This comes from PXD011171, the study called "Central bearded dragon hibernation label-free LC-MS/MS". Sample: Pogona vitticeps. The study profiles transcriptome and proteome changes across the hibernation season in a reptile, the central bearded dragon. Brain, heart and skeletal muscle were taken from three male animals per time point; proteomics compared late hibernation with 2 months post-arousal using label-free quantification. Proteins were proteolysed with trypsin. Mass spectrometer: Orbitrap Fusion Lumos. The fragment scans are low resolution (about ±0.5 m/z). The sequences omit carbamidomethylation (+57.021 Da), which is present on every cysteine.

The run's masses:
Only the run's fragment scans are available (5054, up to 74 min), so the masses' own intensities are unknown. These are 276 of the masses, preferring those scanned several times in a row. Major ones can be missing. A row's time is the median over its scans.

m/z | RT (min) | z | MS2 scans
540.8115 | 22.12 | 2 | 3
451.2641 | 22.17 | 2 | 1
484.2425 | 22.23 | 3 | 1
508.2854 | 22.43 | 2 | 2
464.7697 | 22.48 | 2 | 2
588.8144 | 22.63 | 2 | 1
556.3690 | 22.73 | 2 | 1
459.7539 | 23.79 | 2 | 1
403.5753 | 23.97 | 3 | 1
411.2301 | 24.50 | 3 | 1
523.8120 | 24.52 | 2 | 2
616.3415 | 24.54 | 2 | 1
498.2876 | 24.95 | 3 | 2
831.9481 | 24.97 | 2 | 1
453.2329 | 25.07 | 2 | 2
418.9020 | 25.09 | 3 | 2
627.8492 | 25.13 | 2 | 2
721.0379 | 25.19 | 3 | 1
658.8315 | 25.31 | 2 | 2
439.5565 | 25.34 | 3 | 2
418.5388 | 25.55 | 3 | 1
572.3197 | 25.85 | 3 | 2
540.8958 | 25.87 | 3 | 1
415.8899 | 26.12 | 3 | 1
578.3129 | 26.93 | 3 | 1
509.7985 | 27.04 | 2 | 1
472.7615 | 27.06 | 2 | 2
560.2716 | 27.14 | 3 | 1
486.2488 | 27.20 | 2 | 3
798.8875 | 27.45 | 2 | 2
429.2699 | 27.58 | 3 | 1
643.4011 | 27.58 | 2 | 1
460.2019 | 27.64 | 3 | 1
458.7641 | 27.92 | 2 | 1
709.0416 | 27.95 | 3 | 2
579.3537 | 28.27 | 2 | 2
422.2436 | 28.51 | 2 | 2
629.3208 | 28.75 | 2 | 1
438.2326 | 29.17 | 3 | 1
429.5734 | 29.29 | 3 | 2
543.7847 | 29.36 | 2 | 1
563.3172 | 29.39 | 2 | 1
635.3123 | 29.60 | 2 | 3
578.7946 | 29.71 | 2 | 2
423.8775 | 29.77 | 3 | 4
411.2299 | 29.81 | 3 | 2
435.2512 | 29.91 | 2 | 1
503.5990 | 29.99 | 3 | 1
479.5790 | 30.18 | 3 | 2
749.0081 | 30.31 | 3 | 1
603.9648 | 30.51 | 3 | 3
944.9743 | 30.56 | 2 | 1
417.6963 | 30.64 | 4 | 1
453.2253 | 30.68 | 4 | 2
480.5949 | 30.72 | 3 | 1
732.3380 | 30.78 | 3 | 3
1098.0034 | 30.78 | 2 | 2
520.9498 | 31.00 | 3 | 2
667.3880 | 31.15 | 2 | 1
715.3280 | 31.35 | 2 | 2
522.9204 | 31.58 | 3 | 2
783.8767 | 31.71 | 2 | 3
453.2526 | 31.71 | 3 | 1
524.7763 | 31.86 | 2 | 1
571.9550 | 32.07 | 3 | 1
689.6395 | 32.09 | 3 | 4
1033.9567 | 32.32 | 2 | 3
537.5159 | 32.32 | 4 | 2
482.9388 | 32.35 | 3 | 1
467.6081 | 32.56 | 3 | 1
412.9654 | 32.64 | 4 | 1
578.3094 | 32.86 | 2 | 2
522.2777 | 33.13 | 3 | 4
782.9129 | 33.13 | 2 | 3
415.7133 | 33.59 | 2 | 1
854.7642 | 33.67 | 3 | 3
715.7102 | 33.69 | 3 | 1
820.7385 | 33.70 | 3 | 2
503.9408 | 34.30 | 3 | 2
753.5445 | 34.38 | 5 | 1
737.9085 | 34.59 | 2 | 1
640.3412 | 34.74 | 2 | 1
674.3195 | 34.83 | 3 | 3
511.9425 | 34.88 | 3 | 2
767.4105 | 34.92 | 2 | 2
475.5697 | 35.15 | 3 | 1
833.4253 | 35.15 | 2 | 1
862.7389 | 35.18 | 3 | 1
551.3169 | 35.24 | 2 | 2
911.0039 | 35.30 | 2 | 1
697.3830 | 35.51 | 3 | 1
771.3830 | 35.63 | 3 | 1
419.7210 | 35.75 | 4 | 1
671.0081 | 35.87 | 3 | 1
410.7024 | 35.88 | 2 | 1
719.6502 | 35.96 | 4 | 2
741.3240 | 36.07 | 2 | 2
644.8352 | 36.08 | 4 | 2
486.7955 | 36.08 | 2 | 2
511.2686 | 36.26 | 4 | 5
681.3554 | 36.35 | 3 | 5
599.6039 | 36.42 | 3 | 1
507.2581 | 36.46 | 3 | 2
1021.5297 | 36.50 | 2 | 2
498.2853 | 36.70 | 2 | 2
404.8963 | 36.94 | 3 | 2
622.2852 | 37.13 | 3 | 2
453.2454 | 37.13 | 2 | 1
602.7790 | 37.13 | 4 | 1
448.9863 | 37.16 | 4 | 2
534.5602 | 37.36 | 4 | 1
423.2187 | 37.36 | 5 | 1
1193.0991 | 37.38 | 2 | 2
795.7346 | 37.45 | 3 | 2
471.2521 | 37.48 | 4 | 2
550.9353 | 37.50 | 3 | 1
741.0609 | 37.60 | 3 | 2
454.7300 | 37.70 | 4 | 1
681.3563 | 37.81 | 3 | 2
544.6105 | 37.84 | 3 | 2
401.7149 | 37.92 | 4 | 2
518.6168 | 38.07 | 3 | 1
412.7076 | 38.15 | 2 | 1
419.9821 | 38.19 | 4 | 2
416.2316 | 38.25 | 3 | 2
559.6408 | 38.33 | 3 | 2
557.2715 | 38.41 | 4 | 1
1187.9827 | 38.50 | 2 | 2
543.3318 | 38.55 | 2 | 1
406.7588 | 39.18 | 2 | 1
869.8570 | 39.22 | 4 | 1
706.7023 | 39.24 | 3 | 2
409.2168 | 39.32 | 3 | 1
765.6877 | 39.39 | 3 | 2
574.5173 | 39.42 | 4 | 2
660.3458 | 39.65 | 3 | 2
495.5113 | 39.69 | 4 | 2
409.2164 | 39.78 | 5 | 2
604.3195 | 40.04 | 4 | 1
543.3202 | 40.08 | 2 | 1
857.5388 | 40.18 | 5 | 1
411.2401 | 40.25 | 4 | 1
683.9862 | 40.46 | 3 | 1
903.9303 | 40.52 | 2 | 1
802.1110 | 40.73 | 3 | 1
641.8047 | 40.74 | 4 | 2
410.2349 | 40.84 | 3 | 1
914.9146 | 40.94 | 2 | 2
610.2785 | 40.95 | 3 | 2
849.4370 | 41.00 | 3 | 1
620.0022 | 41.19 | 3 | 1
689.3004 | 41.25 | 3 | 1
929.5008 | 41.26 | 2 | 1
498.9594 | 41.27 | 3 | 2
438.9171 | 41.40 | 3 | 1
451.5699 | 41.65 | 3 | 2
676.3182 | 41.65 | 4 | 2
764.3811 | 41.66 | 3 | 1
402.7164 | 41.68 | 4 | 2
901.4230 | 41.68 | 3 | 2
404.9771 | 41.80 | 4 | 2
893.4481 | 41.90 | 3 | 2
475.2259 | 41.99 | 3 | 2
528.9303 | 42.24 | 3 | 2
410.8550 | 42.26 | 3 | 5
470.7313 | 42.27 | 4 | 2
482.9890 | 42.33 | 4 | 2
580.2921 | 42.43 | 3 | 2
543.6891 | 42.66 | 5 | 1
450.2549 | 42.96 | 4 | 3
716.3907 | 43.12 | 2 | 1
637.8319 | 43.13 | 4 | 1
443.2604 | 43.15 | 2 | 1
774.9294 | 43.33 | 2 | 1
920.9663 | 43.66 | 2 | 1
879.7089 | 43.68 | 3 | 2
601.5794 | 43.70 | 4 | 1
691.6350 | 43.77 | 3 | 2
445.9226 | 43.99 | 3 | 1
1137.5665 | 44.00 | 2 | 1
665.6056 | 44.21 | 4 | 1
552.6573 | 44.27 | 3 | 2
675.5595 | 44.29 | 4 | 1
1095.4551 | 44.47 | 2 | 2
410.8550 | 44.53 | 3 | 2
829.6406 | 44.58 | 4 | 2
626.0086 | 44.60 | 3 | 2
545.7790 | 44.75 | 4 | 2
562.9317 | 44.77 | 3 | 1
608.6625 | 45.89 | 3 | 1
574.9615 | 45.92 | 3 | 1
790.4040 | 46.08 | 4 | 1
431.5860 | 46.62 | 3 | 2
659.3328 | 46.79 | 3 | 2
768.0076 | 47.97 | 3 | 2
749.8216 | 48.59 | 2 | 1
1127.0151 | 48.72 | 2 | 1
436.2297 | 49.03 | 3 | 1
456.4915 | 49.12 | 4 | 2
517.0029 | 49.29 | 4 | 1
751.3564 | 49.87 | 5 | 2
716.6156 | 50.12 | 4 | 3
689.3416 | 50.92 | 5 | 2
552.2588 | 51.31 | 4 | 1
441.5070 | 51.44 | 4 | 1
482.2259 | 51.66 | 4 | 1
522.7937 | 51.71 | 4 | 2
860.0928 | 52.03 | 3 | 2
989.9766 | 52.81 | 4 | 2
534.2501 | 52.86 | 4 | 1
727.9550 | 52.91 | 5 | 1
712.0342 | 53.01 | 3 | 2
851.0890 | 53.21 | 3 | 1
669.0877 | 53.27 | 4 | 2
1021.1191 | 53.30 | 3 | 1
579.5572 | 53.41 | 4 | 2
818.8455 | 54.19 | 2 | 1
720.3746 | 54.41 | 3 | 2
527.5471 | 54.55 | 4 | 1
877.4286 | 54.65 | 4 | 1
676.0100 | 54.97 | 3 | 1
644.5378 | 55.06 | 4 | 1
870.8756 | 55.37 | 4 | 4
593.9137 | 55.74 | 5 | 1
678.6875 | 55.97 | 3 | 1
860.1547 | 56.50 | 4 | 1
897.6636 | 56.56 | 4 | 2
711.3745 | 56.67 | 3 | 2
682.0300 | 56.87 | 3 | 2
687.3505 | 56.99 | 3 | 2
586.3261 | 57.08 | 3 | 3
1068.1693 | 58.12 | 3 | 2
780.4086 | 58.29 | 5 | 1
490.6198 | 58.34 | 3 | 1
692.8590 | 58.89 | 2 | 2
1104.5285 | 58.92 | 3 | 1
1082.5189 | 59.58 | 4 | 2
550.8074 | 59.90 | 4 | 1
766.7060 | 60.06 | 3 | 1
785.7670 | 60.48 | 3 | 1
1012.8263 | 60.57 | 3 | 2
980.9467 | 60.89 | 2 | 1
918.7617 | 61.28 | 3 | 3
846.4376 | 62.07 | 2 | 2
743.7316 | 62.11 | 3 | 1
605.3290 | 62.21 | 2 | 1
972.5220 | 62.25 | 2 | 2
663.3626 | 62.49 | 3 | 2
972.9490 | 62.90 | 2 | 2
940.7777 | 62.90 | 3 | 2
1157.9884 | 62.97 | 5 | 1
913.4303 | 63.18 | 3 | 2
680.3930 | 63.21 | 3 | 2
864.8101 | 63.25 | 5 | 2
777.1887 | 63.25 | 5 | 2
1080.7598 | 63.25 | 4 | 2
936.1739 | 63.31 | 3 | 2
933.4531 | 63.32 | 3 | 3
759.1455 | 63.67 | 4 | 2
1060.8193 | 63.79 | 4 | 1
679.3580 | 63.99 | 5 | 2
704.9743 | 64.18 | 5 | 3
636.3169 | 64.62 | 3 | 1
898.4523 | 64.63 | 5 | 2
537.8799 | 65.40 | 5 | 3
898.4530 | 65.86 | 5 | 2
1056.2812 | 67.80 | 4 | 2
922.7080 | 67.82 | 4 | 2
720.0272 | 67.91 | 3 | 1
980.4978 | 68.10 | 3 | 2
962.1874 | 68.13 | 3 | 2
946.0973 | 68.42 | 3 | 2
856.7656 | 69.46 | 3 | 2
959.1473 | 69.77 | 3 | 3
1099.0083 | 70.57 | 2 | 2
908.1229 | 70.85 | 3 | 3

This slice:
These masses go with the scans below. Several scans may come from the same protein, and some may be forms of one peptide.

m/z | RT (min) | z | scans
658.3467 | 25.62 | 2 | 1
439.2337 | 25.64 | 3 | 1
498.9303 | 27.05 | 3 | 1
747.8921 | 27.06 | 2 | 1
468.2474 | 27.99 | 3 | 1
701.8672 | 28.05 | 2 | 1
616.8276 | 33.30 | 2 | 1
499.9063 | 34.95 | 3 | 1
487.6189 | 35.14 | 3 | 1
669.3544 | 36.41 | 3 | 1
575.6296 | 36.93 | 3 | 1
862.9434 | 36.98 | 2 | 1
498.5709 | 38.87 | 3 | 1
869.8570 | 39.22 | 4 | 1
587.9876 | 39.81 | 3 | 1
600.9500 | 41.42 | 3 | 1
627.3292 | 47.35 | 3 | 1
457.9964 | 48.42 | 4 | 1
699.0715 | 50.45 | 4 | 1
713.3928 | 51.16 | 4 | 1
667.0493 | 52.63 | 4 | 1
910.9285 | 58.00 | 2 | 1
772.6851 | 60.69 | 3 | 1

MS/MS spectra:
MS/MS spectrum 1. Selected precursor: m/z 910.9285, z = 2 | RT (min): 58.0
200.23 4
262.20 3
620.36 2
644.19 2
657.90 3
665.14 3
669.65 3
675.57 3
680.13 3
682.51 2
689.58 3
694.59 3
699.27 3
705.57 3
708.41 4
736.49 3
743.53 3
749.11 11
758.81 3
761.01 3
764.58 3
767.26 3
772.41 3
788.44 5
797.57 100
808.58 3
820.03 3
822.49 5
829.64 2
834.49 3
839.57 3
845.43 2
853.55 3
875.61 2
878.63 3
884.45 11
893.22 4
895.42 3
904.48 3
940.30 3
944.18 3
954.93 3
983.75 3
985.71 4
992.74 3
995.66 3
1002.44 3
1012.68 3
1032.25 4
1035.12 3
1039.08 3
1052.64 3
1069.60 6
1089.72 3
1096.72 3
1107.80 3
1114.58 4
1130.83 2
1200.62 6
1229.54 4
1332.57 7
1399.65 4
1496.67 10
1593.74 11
Peptide matches:
1. NIPPGLDEYNPFSDSR (firm, 99%)
From: Secretory carrier-associated membrane protein (SCAMP1, A0A6J0UNK7)
Peak labels:
* 262.20 = y(2)
* 708.41 = y(6)
* 822.49 = y(7)
* 1114.58 = y(9)
* 1229.54 = y(10)
* 1399.65 = y(12)
* 1496.67 = y(13)
* 749.11 = y(13)++
* 1593.74 = y(14)
* 797.57 = y(14)++
* 200.23 = a(2)

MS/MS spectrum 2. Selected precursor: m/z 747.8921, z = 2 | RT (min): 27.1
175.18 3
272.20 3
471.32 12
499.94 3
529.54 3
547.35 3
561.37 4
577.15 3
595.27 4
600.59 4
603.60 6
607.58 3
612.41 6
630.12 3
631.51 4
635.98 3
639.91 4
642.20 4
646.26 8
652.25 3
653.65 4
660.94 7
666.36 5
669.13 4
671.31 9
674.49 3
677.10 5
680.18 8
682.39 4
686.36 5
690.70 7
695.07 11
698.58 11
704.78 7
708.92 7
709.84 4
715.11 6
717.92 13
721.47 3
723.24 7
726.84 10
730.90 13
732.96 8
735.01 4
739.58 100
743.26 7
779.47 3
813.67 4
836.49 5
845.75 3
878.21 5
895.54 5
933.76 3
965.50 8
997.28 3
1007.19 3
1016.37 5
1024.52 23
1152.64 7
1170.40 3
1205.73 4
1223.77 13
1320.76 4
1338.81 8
Peptide matches:
1. SAQSREHVEKAPR (firm, 99%)
From: Cytoplasmic 60S subunit biogenesis factor ZNF622 (ZNF622, A0A6J0SKP5)
Peak labels:
* 175.18 = y(1)
* 272.20 = y(2)
* 471.32 = y(4)
* 836.49 = y(7)
* 965.50 = y(8)
* 561.37 = y(9)++
* 895.54 = b(8)
* 1024.52 = b(9)
* 1152.64 = b(10)
* 1223.77 = b(11)
* 1320.76 = b(12)
* 682.39 = y(6)-NH3
* 779.47 = b(7)-NH3
* 1205.73 = b(11)-H2O

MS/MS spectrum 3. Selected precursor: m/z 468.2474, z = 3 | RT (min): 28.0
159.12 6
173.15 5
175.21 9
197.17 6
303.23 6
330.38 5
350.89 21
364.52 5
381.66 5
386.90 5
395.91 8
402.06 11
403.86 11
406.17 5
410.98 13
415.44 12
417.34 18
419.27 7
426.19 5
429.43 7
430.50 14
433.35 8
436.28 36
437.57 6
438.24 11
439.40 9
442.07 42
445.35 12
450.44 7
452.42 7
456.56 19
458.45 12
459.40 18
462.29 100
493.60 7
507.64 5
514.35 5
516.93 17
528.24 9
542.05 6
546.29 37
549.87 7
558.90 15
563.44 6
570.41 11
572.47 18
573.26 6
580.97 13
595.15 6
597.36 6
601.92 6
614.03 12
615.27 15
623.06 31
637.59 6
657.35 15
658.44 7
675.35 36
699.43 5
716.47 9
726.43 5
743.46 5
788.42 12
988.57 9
Peptide matches:
1. SAKKAELEENQR (firm, 99%)
From: DNA helicase (ATRX, A0A6J0T1R6)
Peak labels:
* 175.21 = y(1)
* 303.23 = y(2)
* 417.34 = y(3)
* 546.29 = y(4)
* 675.35 = y(5)
* 788.42 = y(6)
* 459.40 = y(7)++
* 988.57 = y(8)
* 558.90 = y(9)++
* 623.06 = y(10)++
* 159.12 = b(2)
* 415.44 = b(4)
* 429.43 = b(8)++
* 528.24 = y(4)-H2O
* 657.35 = y(5)-H2O
* 614.03 = y(10)-H2O++
* 597.36 = b(6)-H2O
* 615.27 = b(6) or b(11)++
* 462.29 = prec-H2O+++

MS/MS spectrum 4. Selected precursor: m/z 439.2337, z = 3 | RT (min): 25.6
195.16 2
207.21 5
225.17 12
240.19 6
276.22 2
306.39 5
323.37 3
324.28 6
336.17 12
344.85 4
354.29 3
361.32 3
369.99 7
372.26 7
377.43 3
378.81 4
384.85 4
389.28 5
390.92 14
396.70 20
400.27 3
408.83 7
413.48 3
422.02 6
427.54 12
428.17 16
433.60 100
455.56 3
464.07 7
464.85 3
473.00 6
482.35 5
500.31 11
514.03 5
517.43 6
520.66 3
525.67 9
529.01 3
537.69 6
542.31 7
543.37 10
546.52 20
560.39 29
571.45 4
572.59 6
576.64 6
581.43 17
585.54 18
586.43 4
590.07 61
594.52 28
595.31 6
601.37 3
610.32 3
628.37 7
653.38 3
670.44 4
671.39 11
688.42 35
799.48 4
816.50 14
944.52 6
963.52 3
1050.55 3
Peptide matches:
1. HSFQKQQREK (firm, 99%)
From: Alpha-adducin (ADD1, A0A6J0V1Q7)
Peak labels:
* 276.22 = y(2)
* 560.39 = y(4)
* 688.42 = y(5)
* 344.85 = y(5)++
* 816.50 = y(6)
* 408.83 = y(6)++
* 944.52 = y(7)
* 473.00 = y(7)++
* 546.52 = y(8)++
* 590.07 = y(9)++
* 225.17 = b(2)
* 372.26 = b(3)
* 500.31 = b(4)
* 628.37 = b(5)
* 378.81 = b(6)++
* 585.54 = b(9)++
* 390.92 = b(9)+++
* 543.37 = y(4)-NH3
* 670.44 = y(5)-H2O
* 671.39 = y(5)-NH3
* 207.21 = b(2)-H2O
* 354.29 = b(3)-H2O
* 482.35 = b(4)-H2O
* 433.60 = prec-H2O+++

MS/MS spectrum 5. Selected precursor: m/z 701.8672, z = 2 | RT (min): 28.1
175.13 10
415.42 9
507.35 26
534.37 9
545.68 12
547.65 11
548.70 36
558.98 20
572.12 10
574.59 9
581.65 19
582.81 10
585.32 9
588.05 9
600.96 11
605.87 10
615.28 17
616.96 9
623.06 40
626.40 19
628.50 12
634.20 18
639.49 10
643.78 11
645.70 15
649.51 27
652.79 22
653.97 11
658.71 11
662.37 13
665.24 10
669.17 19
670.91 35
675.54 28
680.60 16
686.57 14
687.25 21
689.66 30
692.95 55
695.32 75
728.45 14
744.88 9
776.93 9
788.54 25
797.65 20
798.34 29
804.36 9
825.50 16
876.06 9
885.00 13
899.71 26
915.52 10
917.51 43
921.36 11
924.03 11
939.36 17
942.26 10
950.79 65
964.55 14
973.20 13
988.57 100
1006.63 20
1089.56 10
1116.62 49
The same neutral mass as scan 3, in a different charge state and at about the same time. Shared peaks include that scan's b(4), y(1), y(5), y(6), y(8), y(9)++ and y(10)++.
Peptide matches:
1. SAKKAELEENQR (firm, 99%)
From: DNA helicase (ATRX, A0A6J0T1R6)
Peak labels:
* 175.13 = y(1)
* 675.54 = y(5)
* 788.54 = y(6)
* 917.51 = y(7)
* 988.57 = y(8)
* 1116.62 = y(9)
* 558.98 = y(9)++
* 623.06 = y(10)++
* 415.42 = b(4)
* 728.45 = b(7)
* 692.95 = prec-H2O++

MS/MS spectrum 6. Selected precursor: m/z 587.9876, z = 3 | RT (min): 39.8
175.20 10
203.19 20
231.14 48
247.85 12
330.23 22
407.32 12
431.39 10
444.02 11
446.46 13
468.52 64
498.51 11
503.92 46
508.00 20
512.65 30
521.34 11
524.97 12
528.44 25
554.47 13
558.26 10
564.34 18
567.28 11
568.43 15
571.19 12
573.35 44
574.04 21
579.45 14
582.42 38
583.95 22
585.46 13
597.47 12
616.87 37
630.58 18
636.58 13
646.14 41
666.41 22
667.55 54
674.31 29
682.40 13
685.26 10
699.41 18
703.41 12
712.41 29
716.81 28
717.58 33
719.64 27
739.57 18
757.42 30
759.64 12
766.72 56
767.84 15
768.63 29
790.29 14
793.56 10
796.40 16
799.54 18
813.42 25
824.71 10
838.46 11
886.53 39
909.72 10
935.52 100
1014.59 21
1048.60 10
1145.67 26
Peptide matches:
1. TEVVTSPLPTAPHKER (firm, 99%)
From: Alpha-adducin (ADD1, A0A6J0V1Q7)
Peak labels:
* 175.20 = y(1)
* 666.41 = y(5)
* 838.46 = y(7)
* 935.52 = y(8)
* 468.52 = y(8)++
* 1048.60 = y(9)
* 524.97 = y(9)++
* 1145.67 = y(10)
* 573.35 = y(10)++
* 616.87 = y(11)++
* 667.55 = y(12)++
* 716.81 = y(13)++
* 766.72 = y(14)++
* 231.14 = b(2)
* 330.23 = b(3)
* 597.47 = b(12)++
* 203.19 = a(2)

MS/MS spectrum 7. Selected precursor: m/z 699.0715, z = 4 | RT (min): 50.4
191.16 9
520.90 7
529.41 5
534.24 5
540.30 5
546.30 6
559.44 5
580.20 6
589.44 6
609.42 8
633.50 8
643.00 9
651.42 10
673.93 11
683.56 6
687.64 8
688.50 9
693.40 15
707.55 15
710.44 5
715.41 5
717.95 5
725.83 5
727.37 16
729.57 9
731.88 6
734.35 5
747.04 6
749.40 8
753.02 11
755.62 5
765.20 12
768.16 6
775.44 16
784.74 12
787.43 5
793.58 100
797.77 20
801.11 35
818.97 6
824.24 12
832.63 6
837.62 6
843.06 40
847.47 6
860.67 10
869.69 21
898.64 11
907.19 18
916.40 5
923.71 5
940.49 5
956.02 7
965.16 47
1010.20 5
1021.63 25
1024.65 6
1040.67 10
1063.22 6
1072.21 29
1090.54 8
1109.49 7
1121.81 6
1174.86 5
Peptide matches:
1. SMEGFVTLDEVGDEEDSEHQKQRK (firm, 99%)
From: Matrin-3 isoform X1 (MATR3, A0A6J0T8A5)
Peak labels:
* 559.44 = y(4)
* 687.64 = y(5)
* 1040.67 = y(8)
* 520.90 = y(8)++
* 643.00 = y(10)++
* 707.55 = y(11)++
* 765.20 = y(12)++
* 793.58 = y(13)++
* 843.06 = y(14)++
* 965.16 = y(16)++
* 1021.63 = y(17)++
* 1072.21 = y(18)++
* 1121.81 = y(19)++
* 651.42 = b(6)
* 1109.49 = b(10)
* 755.62 = b(14)++
* 898.64 = y(15)-H2O++
* 534.24 = b(5)-H2O
* 734.35 = b(7)-H2O
* 847.47 = b(8)-H2O
* 191.16 = a(2)

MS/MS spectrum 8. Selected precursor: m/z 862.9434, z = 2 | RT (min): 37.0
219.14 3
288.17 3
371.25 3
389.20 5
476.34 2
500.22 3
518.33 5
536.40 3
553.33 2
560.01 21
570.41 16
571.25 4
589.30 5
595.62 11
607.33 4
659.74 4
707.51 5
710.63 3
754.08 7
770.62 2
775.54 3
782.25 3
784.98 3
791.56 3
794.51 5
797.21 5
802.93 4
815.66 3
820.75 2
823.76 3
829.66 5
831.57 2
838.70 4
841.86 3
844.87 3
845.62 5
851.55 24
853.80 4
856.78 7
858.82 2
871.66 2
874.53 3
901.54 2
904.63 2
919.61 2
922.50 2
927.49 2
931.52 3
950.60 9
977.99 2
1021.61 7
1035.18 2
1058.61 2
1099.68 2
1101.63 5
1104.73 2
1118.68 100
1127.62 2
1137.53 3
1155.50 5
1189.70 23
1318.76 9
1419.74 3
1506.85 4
Peptide matches:
1. SMSTEAPAVGSHPGKLR (firm, 99%)
From: Drebrin-like protein isoform X1 (DBNL, A0A6J0UGD5)
Peak labels:
* 570.41 = y(5)
* 707.51 = y(6)
* 794.51 = y(7)
* 851.55 = y(8)
* 950.60 = y(9)
* 1021.61 = y(10)
* 1118.68 = y(11)
* 560.01 = y(11)++
* 1189.70 = y(12)
* 595.62 = y(12)++
* 1318.76 = y(13)
* 1506.85 = y(15)
* 754.08 = y(15)++
* 219.14 = b(2)
* 607.33 = b(6)
* 874.53 = b(9)
* 931.52 = b(10)
* 1155.50 = b(12)
* 553.33 = y(5)-NH3
* 1101.63 = y(11)-NH3
* 389.20 = b(4)-H2O
* 518.33 = b(5)-H2O
* 589.30 = b(6)-H2O
* 1137.53 = b(12)-H2O
* 571.25 = y(5) M+1

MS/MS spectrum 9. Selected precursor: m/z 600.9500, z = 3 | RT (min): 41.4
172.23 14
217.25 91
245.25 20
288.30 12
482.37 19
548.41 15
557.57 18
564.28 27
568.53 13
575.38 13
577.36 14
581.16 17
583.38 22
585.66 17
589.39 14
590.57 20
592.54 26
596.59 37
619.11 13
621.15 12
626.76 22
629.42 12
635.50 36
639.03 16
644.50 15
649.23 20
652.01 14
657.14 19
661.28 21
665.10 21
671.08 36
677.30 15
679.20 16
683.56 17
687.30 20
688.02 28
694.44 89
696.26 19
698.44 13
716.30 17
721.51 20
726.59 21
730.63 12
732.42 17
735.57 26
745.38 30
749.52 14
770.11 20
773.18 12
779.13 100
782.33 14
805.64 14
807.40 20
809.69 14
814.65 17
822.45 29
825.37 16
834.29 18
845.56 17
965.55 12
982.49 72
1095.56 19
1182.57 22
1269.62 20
Peptide matches:
1. MISEASSICQPDHVAR (firm, 99%)
From: 3-dehydrosphinganine reductase (KDSR, A0A6J0T5P9)
Peak labels:
* 482.37 = y(4)
* 694.44 = y(6)
* 822.45 = y(7)
* 982.49 = y(8)
* 1095.56 = y(9)
* 548.41 = y(9)++
* 1182.57 = y(10)
* 1269.62 = y(11)
* 635.50 = y(11)++
* 671.08 = y(12)++
* 735.57 = y(13)++
* 779.13 = y(14)++
* 557.57 = y(15)+++
* 245.25 = b(2)
* 217.25 = a(2)

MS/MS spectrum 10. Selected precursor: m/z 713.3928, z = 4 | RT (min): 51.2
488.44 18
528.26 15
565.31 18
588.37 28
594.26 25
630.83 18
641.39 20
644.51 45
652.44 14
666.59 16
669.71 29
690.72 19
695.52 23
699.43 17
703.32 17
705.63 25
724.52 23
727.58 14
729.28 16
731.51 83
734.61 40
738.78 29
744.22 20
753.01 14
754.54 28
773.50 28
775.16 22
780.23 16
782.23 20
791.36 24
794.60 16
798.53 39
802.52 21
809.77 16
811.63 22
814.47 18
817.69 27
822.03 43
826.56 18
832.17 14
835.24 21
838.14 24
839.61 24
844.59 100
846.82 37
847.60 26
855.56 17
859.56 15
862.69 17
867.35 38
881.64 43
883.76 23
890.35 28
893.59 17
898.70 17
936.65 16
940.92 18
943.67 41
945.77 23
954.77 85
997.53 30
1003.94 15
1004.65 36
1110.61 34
Peptide matches:
1. IREQNLQDIKTAGPQSQVLSGVVVDR (firm, 99%)
From: Alpha-adducin (ADD1, A0A6J0V1Q7)
Peak labels:
* 488.44 = y(4)
* 644.51 = y(6)
* 731.51 = y(7)
* 844.59 = y(8)
* 943.67 = y(9)
* 641.39 = b(5)
* 754.54 = b(6)
* 997.53 = b(8)
* 1110.61 = b(9)
* 734.61 = b(13)++
* 846.82 = b(15)++
* 954.77 = b(17)++
* 826.56 = y(8)-H2O
* 881.64 = b(16)-H2O++

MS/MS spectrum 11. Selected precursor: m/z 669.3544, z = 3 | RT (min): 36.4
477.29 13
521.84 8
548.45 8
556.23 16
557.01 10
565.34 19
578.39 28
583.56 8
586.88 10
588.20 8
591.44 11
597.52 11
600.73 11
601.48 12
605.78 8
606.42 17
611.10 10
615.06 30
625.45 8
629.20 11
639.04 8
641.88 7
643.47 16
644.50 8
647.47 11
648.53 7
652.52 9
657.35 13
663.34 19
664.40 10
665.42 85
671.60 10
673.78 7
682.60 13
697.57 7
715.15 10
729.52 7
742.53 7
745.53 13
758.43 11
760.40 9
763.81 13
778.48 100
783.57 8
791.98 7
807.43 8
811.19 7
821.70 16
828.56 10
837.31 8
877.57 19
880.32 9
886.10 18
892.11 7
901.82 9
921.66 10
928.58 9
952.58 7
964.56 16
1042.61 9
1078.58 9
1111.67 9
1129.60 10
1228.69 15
Peptide matches:
1. KKSTPTPSTNSVLSTSTNR (good, 90%)
From: non-specific serine/threonine protein kinase (MARK2, A0ABM5F477)
Peak labels:
* 477.29 = y(4)
* 578.39 = y(5)
* 665.42 = y(6)
* 778.48 = y(7)
* 877.57 = y(8)
* 964.56 = y(9)
* 1078.58 = y(10)
* 682.60 = y(13)++
* 643.47 = b(6)
* 928.58 = b(9)
* 1042.61 = b(10)
* 521.84 = b(10)++
* 1129.60 = b(11)
* 565.34 = b(11)++
* 1228.69 = b(12)
* 615.06 = b(12)++
* 671.60 = b(13)++
* 715.15 = b(14)++
* 1111.67 = b(11)-H2O
* 644.50 = b(6) M+1

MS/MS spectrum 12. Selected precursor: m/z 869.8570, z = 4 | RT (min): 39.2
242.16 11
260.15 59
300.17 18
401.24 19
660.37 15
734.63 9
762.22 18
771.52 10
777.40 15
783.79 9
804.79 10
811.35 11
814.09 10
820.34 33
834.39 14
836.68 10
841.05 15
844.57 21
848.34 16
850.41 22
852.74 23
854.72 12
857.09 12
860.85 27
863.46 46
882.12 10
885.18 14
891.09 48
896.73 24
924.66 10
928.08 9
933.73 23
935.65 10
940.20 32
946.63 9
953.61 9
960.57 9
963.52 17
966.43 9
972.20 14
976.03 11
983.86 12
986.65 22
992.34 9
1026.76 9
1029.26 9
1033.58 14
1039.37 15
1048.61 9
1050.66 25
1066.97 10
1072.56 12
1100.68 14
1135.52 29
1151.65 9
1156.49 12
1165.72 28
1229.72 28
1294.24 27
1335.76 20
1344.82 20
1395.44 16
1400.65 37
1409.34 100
Peptide matches:
1. FRQGNCSLGDKCCYSHETEQETEPSDTPGS (good, 90%)
From: tRNA (guanine(26)-N(2))-dimethyltransferase (TRMT1, A0A6J0UA17)
Peak labels:
* 260.15 = y(3)
* 660.37 = y(7)
* 850.41 = b(7)
* 963.52 = b(8)
* 1135.52 = b(10)
* 1050.66 = b(17)++
* 734.63 = b(18)+++
* 1165.72 = b(19)++
* 1229.72 = b(20)++
* 820.34 = b(20)+++
* 1294.24 = b(21)++
* 863.46 = b(21)+++
* 1344.82 = b(22)++
* 1409.34 = b(23)++
* 940.20 = b(23)+++
* 242.16 = y(3)-H2O
* 1335.76 = b(22)-H2O++

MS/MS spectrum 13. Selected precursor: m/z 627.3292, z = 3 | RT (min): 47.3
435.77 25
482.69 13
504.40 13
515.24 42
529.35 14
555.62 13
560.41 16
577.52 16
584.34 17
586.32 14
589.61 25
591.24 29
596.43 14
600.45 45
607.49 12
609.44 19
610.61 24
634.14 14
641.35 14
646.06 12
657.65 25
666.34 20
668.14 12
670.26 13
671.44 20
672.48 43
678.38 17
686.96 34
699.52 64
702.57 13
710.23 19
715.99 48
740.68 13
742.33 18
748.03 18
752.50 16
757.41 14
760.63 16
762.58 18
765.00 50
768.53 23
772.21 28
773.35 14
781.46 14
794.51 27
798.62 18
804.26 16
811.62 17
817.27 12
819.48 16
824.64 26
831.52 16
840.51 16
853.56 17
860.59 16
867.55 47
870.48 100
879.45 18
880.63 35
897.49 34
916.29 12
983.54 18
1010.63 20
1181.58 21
Peptide matches:
1. RLSDQVPTIPTSTSYSK (firm, 99%)
From: non-specific serine/threonine protein kinase (MARK2, A0ABM5F477)
Peak labels:
* 672.48 = y(6)
* 870.48 = y(8)
* 435.77 = y(8)++
* 983.54 = y(9)
* 1181.58 = y(11)
* 762.58 = y(14)++
* 600.45 = b(5)
* 699.52 = b(6)
* 897.49 = b(8)
* 1010.63 = b(9)
* 867.55 = b(16)++

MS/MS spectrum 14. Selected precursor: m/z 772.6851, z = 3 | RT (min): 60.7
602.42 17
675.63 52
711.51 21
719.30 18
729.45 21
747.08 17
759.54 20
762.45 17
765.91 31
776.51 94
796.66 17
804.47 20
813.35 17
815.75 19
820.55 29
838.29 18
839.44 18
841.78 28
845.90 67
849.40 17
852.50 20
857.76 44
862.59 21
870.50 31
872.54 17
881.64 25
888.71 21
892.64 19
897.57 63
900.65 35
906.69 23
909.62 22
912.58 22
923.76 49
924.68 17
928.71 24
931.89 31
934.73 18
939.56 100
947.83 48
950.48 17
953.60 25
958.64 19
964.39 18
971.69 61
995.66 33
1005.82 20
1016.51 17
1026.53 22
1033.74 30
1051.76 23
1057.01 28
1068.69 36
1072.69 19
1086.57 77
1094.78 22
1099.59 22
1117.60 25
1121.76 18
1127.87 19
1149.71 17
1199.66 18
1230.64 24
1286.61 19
Peptide matches:
1. TGFYCKLCSLFYTNEDAAR (firm, 99%)
From: Matrin-3 isoform X1 (MATR3, A0A6J0T8A5)
Peak labels:
* 776.51 = y(7)
* 939.56 = y(8)
* 1086.57 = y(9)
* 1199.66 = y(10)
* 1286.61 = y(11)
* 870.50 = b(7)
* 1117.60 = b(9)
* 1230.64 = b(10)
* 852.50 = b(7)-H2O
* 729.45 = a(6)

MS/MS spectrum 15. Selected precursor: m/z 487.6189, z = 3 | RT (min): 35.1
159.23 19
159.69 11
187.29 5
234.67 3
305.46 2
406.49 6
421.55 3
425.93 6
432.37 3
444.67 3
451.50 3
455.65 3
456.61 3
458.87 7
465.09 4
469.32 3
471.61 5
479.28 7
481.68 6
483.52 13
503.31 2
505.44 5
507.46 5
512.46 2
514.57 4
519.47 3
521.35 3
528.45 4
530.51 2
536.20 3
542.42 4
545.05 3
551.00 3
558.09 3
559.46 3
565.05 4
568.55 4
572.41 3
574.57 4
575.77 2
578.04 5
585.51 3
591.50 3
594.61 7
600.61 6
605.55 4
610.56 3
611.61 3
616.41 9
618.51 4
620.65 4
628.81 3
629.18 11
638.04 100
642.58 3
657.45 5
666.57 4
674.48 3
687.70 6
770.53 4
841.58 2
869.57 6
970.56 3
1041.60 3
Peptide matches:
1. SVSVRKGELVTASK (firm, 99%)
From: Alpha-adducin (ADD1, A0A6J0V1Q7)
Peak labels:
* 305.46 = y(3)
* 406.49 = y(4)
* 505.44 = y(5)
* 618.51 = y(6)
* 545.05 = y(10)++
* 594.61 = y(11)++
* 638.04 = y(12)++
* 687.70 = y(13)++
* 187.29 = b(2)
* 657.45 = b(6)
* 528.45 = b(10)++
* 629.18 = y(12)-H2O++
* 512.46 = b(5)-NH3
* 159.23 = a(2)

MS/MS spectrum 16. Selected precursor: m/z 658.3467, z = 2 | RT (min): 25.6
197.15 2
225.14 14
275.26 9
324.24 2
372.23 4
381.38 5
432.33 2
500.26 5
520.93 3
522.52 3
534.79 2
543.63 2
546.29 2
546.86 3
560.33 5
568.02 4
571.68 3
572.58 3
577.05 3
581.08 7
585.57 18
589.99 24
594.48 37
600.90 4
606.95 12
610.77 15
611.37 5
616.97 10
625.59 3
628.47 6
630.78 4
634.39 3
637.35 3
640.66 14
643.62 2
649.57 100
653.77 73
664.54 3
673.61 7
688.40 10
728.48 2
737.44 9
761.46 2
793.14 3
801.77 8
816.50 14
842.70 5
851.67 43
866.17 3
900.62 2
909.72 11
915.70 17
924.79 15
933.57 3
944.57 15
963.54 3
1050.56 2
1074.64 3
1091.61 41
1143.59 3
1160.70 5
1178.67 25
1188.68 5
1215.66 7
The same neutral mass as scan 4, in a different charge state and at about the same time. Shared peaks include that scan's b(5), b(9)++, y(4), y(5), y(6), y(7), y(8)++ and y(9)++.
Peptide matches:
1. HSFQKQQREK (firm, 99%)
From: Alpha-adducin (ADD1, A0A6J0V1Q7)
Peak labels:
* 432.33 = y(3)
* 560.33 = y(4)
* 688.40 = y(5)
* 816.50 = y(6)
* 944.57 = y(7)
* 1091.61 = y(8)
* 546.29 = y(8)++
* 1178.67 = y(9)
* 589.99 = y(9)++
* 225.14 = b(2)
* 372.23 = b(3)
* 500.26 = b(4)
* 628.47 = b(5)
* 585.57 = b(9)++
* 1074.64 = y(8)-NH3
* 1160.70 = y(9)-H2O
* 611.37 = b(5)-NH3
* 197.15 = a(2)
* 649.57 = prec-H2O++

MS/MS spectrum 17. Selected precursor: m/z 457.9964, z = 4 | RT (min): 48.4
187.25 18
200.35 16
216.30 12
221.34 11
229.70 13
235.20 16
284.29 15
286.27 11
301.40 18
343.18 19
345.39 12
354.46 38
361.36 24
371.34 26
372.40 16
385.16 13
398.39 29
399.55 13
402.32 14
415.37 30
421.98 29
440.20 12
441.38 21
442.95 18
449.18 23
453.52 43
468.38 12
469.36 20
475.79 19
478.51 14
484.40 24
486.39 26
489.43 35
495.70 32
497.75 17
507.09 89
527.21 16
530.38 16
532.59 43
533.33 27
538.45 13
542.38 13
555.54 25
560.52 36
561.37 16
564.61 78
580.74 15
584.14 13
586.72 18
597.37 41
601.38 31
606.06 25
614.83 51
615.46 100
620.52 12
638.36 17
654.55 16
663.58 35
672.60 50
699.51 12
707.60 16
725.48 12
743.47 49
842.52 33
Peptide matches:
1. AKTNADTDGLVKMLSHK (firm, 99%)
From: Dihydrolipoyl dehydrogenase (DLD, A0A6J0SFW3)
Peak labels:
* 284.29 = y(2)
* 371.34 = y(3)
* 484.40 = y(4)
* 615.46 = y(5)
* 743.47 = y(6)
* 842.52 = y(7)
* 421.98 = y(7)++
* 478.51 = y(8)++
* 507.09 = y(9)++
* 564.61 = y(10)++
* 614.83 = y(11)++
* 672.60 = y(12)++
* 415.37 = b(4)
* 486.39 = b(5)
* 601.38 = b(6)
* 725.48 = y(6)-H2O
* 468.38 = b(5)-H2O
* 301.40 = b(6)++ or b(3)
* 469.36 = b(5)-NH3 or y(8)-H2O++
* 453.52 = prec-H2O++++

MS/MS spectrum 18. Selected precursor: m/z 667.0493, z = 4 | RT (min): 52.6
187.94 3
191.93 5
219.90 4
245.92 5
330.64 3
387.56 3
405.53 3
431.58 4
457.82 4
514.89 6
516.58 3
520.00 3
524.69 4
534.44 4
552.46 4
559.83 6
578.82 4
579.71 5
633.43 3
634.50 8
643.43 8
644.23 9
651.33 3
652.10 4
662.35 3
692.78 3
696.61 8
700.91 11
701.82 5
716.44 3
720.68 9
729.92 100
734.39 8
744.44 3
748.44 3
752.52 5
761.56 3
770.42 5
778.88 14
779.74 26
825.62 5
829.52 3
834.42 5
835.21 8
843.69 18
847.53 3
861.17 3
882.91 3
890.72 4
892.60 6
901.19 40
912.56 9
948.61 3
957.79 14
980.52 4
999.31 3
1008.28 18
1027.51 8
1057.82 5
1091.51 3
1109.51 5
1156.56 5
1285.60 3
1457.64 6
Against scan 7, the neutral mass is about 128.09 Da lighter. The peaks in common include scan 7's b(6) and b(10). Moved by the same mass, divided by the ion's charge: that scan's y(4) to 431.58 (y(3) here), y(8) to 912.56 (y(7) here), y(11)++ to 643.43 (y(10)++ here), y(12)++ to 700.91 (y(11)++ here), y(14)++ to 778.88 (y(13)++ here).
Peptide matches:
1. SMEGFVTLDEVGDEEDSEHQKQR (firm, 99%)
From: Matrin-3 isoform X1 (MATR3, A0A6J0T8A5)
Peak labels:
* 431.58 = y(3)
* 696.61 = y(5)
* 825.62 = y(6)
* 912.56 = y(7)
* 1027.51 = y(8)
* 1156.56 = y(9)
* 1285.60 = y(10)
* 643.43 = y(10)++
* 700.91 = y(11)++
* 1457.64 = y(12)
* 778.88 = y(13)++
* 843.69 = y(14)++
* 901.19 = y(15)++
* 957.79 = y(16)++
* 1008.28 = y(17)++
* 1057.82 = y(18)++
* 552.46 = b(5)
* 651.33 = b(6)
* 752.52 = b(7)
* 980.52 = b(9)
* 1109.51 = b(10)
* 720.68 = y(12)-H2O++
* 734.39 = b(7)-H2O
* 847.53 = b(8)-H2O
* 1091.51 = b(10)-H2O
* 634.50 = y(10)-H2O++ or b(6)-NH3

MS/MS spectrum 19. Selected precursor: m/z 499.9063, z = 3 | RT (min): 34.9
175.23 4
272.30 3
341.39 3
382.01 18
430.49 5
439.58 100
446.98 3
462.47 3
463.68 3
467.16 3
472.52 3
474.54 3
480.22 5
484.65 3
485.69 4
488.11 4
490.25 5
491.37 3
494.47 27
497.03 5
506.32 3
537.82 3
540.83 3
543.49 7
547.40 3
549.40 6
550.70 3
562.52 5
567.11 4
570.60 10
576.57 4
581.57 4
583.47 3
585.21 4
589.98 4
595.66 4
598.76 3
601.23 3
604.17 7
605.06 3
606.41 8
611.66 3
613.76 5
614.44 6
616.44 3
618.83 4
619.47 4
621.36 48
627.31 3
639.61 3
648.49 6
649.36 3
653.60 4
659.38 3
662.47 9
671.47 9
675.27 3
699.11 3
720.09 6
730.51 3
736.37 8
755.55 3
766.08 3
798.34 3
Peptide matches:
1. RDSFDDRGSSLSR (firm, 99%)
From: Matrin-3 isoform X1 (MATR3, A0A6J0T8A5)
Peak labels:
* 175.23 = y(1)
* 549.40 = y(5)
* 606.41 = y(6)
* 382.01 = y(7)++
* 439.58 = y(8)++
* 570.60 = y(10)++
* 671.47 = y(12)++
* 272.30 = b(2)
* 506.32 = b(4)
* 621.36 = b(5)
* 736.37 = b(6)
* 662.47 = b(12)++ or y(12)-H2O++

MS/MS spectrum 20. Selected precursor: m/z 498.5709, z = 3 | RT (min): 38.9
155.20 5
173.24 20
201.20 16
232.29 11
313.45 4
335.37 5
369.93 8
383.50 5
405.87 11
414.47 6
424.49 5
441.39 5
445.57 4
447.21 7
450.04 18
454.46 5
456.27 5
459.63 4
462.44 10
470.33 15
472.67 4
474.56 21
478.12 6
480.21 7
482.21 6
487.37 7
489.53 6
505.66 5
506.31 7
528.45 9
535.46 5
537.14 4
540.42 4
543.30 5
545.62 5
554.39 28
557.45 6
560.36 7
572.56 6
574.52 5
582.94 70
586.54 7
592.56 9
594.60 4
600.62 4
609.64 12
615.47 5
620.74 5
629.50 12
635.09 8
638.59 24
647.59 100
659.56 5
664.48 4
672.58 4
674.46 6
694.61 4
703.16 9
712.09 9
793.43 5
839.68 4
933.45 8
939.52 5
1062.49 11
Peptide matches:
1. AEEGPSLSYGRDGR (firm, 99%)
From: Matrin-3 isoform X1 (MATR3, A0A6J0T8A5)
Peak labels:
* 232.29 = y(2)
* 560.36 = y(5)
* 405.87 = y(7)++
* 462.44 = y(8)++
* 554.39 = y(10)++
* 582.94 = y(11)++
* 647.59 = y(12)++
* 712.09 = y(13)++
* 201.20 = b(2)
* 638.59 = y(12)-H2O++
* 703.16 = y(13)-H2O++
* 173.24 = a(2)

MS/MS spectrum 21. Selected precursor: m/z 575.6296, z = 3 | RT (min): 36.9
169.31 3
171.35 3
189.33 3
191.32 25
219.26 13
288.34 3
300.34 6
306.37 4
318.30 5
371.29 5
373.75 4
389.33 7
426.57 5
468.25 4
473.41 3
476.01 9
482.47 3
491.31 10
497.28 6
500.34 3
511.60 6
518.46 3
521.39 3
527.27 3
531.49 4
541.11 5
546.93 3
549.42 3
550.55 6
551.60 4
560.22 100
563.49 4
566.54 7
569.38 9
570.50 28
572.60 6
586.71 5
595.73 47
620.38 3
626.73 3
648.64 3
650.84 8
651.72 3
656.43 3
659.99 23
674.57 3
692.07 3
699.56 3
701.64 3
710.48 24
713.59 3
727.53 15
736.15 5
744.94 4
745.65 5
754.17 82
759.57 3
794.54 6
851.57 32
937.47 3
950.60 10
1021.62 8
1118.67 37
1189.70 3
Same neutral mass as scan 8, at another charge and at about the same time. Shared peaks include scan 8's y(8), y(9), y(10), y(11), y(11)++, y(12), y(12)++ and y(15)++.
Peptide matches:
1. SMSTEAPAVGSHPGKLR (firm, 99%)
From: Drebrin-like protein isoform X1 (DBNL, A0A6J0UGD5)
Peak labels:
* 288.34 = y(2)
* 473.41 = y(4)
* 570.50 = y(5)
* 794.54 = y(7)
* 851.57 = y(8)
* 950.60 = y(9)
* 476.01 = y(9)++
* 1021.62 = y(10)
* 1118.67 = y(11)
* 560.22 = y(11)++
* 1189.70 = y(12)
* 595.73 = y(12)++
* 659.99 = y(13)++
* 754.17 = y(15)++
* 219.26 = b(2)
* 569.38 = b(12)-H2O++
* 710.48 = y(14)++ or b(15)-H2O++

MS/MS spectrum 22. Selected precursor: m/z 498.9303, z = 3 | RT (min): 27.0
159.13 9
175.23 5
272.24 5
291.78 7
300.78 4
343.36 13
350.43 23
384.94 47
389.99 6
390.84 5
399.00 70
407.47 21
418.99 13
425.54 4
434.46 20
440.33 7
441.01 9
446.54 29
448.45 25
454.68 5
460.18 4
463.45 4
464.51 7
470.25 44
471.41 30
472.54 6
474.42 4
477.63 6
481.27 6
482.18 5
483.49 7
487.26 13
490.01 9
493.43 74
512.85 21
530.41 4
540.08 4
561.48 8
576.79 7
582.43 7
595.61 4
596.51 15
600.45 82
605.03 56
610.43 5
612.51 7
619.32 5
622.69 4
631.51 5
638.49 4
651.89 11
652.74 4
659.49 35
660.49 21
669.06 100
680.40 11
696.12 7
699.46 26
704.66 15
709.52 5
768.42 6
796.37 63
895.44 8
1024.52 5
Same neutral mass as scan 2, at another charge and at about the same time. Shared peaks include that scan's b(8), b(9), y(1), y(2) and y(9)++.
Peptide matches:
1. SAQSREHVEKAPR (firm, 99%)
From: Cytoplasmic 60S subunit biogenesis factor ZNF622 (ZNF622, A0A6J0SKP5)
Peak labels:
* 175.23 = y(1)
* 272.24 = y(2)
* 343.36 = y(3)
* 600.45 = y(5)
* 300.78 = y(5)++
* 699.46 = y(6)
* 350.43 = y(6)++
* 418.99 = y(7)++
* 483.49 = y(8)++
* 561.48 = y(9)++
* 605.03 = y(10)++
* 669.06 = y(11)++
* 446.54 = y(11)+++
* 704.66 = y(12)++
* 470.25 = y(12)+++
* 159.13 = b(2)
* 530.41 = b(5)
* 659.49 = b(6)
* 796.37 = b(7)
* 399.00 = b(7)++
* 895.44 = b(8)
* 448.45 = b(8)++
* 1024.52 = b(9)
* 512.85 = b(9)++
* 576.79 = b(10)++
* 384.94 = b(10)+++
* 612.51 = b(11)++
* 582.43 = y(5)-H2O
* 651.89 = b(12)-H2O++

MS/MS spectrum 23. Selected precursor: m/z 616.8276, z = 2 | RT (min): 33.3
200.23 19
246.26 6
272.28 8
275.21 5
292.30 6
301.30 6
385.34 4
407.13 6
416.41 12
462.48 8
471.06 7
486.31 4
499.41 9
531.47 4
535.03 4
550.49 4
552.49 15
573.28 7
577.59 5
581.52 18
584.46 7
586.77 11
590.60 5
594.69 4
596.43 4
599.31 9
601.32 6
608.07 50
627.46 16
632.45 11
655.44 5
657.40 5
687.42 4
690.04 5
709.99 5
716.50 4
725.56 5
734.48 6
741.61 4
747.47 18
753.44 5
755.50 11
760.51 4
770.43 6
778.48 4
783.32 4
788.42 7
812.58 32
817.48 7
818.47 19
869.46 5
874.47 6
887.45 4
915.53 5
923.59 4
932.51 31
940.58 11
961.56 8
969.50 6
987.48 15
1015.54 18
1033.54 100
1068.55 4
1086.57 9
Against scan 17, this peptide measures about 596.32 Da lighter. Shared peaks include that scan's b(5) and b(6). Moved by the same mass: that scan's y(7) to 246.26 (y(2) here).
Peptide matches:
1. AKTNADTDGLVK (firm, 99%)
From: Dihydrolipoyl dehydrogenase (DLD, A0A6J0SFW3)
Peak labels:
* 246.26 = y(2)
* 416.41 = y(4)
* 531.47 = y(5)
* 632.45 = y(6)
* 747.47 = y(7)
* 818.47 = y(8)
* 932.51 = y(9)
* 1033.54 = y(10)
* 581.52 = y(11)++
* 200.23 = b(2)
* 301.30 = b(3)
* 486.31 = b(5)
* 601.32 = b(6)
* 817.48 = b(8)
* 874.47 = b(9)
* 987.48 = b(10)
* 1086.57 = b(11)
* 915.53 = y(9)-NH3
* 1015.54 = y(10)-H2O
* 969.50 = b(10)-H2O
* 1068.55 = b(11)-H2O
* 608.07 = prec-H2O++

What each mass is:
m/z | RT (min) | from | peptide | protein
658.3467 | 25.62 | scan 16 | HSFQKQQREK | ADD1
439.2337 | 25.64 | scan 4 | HSFQKQQREK | ADD1
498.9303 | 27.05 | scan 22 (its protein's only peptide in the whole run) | SAQSREHVEKAPR | ZNF622 (rests on one peptide)
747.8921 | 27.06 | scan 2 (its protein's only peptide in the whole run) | SAQSREHVEKAPR | ZNF622 (rests on one peptide)
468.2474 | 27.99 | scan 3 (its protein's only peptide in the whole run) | SAKKAELEENQR | ATRX (rests on one peptide)
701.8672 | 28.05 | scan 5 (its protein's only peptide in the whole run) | SAKKAELEENQR | ATRX (rests on one peptide)
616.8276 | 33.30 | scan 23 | AKTNADTDGLVK | DLD
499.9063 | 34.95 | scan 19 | RDSFDDRGSSLSR | MATR3
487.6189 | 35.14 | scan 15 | SVSVRKGELVTASK | ADD1
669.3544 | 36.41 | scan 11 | KKSTPTPSTNSVLSTSTNR | MARK2
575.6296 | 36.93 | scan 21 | SMSTEAPAVGSHPGKLR | DBNL
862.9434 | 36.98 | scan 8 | SMSTEAPAVGSHPGKLR | DBNL
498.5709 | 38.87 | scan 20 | AEEGPSLSYGRDGR | MATR3
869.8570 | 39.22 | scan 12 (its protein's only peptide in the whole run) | FRQGNCSLGDKCCYSHETEQETEPSDTPGS | TRMT1 (rests on one peptide)
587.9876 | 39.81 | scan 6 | TEVVTSPLPTAPHKER | ADD1
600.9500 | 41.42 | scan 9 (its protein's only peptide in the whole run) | MISEASSICQPDHVAR | KDSR (rests on one peptide)
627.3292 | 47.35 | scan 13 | RLSDQVPTIPTSTSYSK | MARK2
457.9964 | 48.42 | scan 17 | AKTNADTDGLVKMLSHK | DLD
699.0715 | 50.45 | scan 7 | SMEGFVTLDEVGDEEDSEHQKQRK | MATR3
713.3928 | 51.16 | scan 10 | IREQNLQDIKTAGPQSQVLSGVVVDR | ADD1
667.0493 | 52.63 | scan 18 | SMEGFVTLDEVGDEEDSEHQKQR | MATR3
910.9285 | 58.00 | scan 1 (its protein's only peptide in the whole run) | NIPPGLDEYNPFSDSR | SCAMP1 (rests on one peptide)
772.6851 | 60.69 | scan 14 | TGFYCKLCSLFYTNEDAAR | MATR3

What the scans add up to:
- Scans 4, 6, 10, 15 and 16: 4 peptides of Alpha-adducin (ADD1, A0A6J0V1Q7). These scans cover residues 7-22, 434-443, 536-561 and 591-604 of its 796 residues.
- Scans 7, 14, 18, 19 and 20: 5 peptides of Matrin-3 isoform X1 (MATR3, A0A6J0T8A5). These scans cover residues 151-164, 187-199, 719-742 and 836-854 of its 883 residues.
- Scans 11 and 13: 2 peptides of non-specific serine/threonine protein kinase (MARK2, A0ABM5F477). These scans cover residues 407-423 and 463-481 of its 784 residues.
- Scans 17 and 23: 2 peptides of Dihydrolipoyl dehydrogenase (DLD, A0A6J0SFW3). These scans cover residues 428-444 of its 508 residues.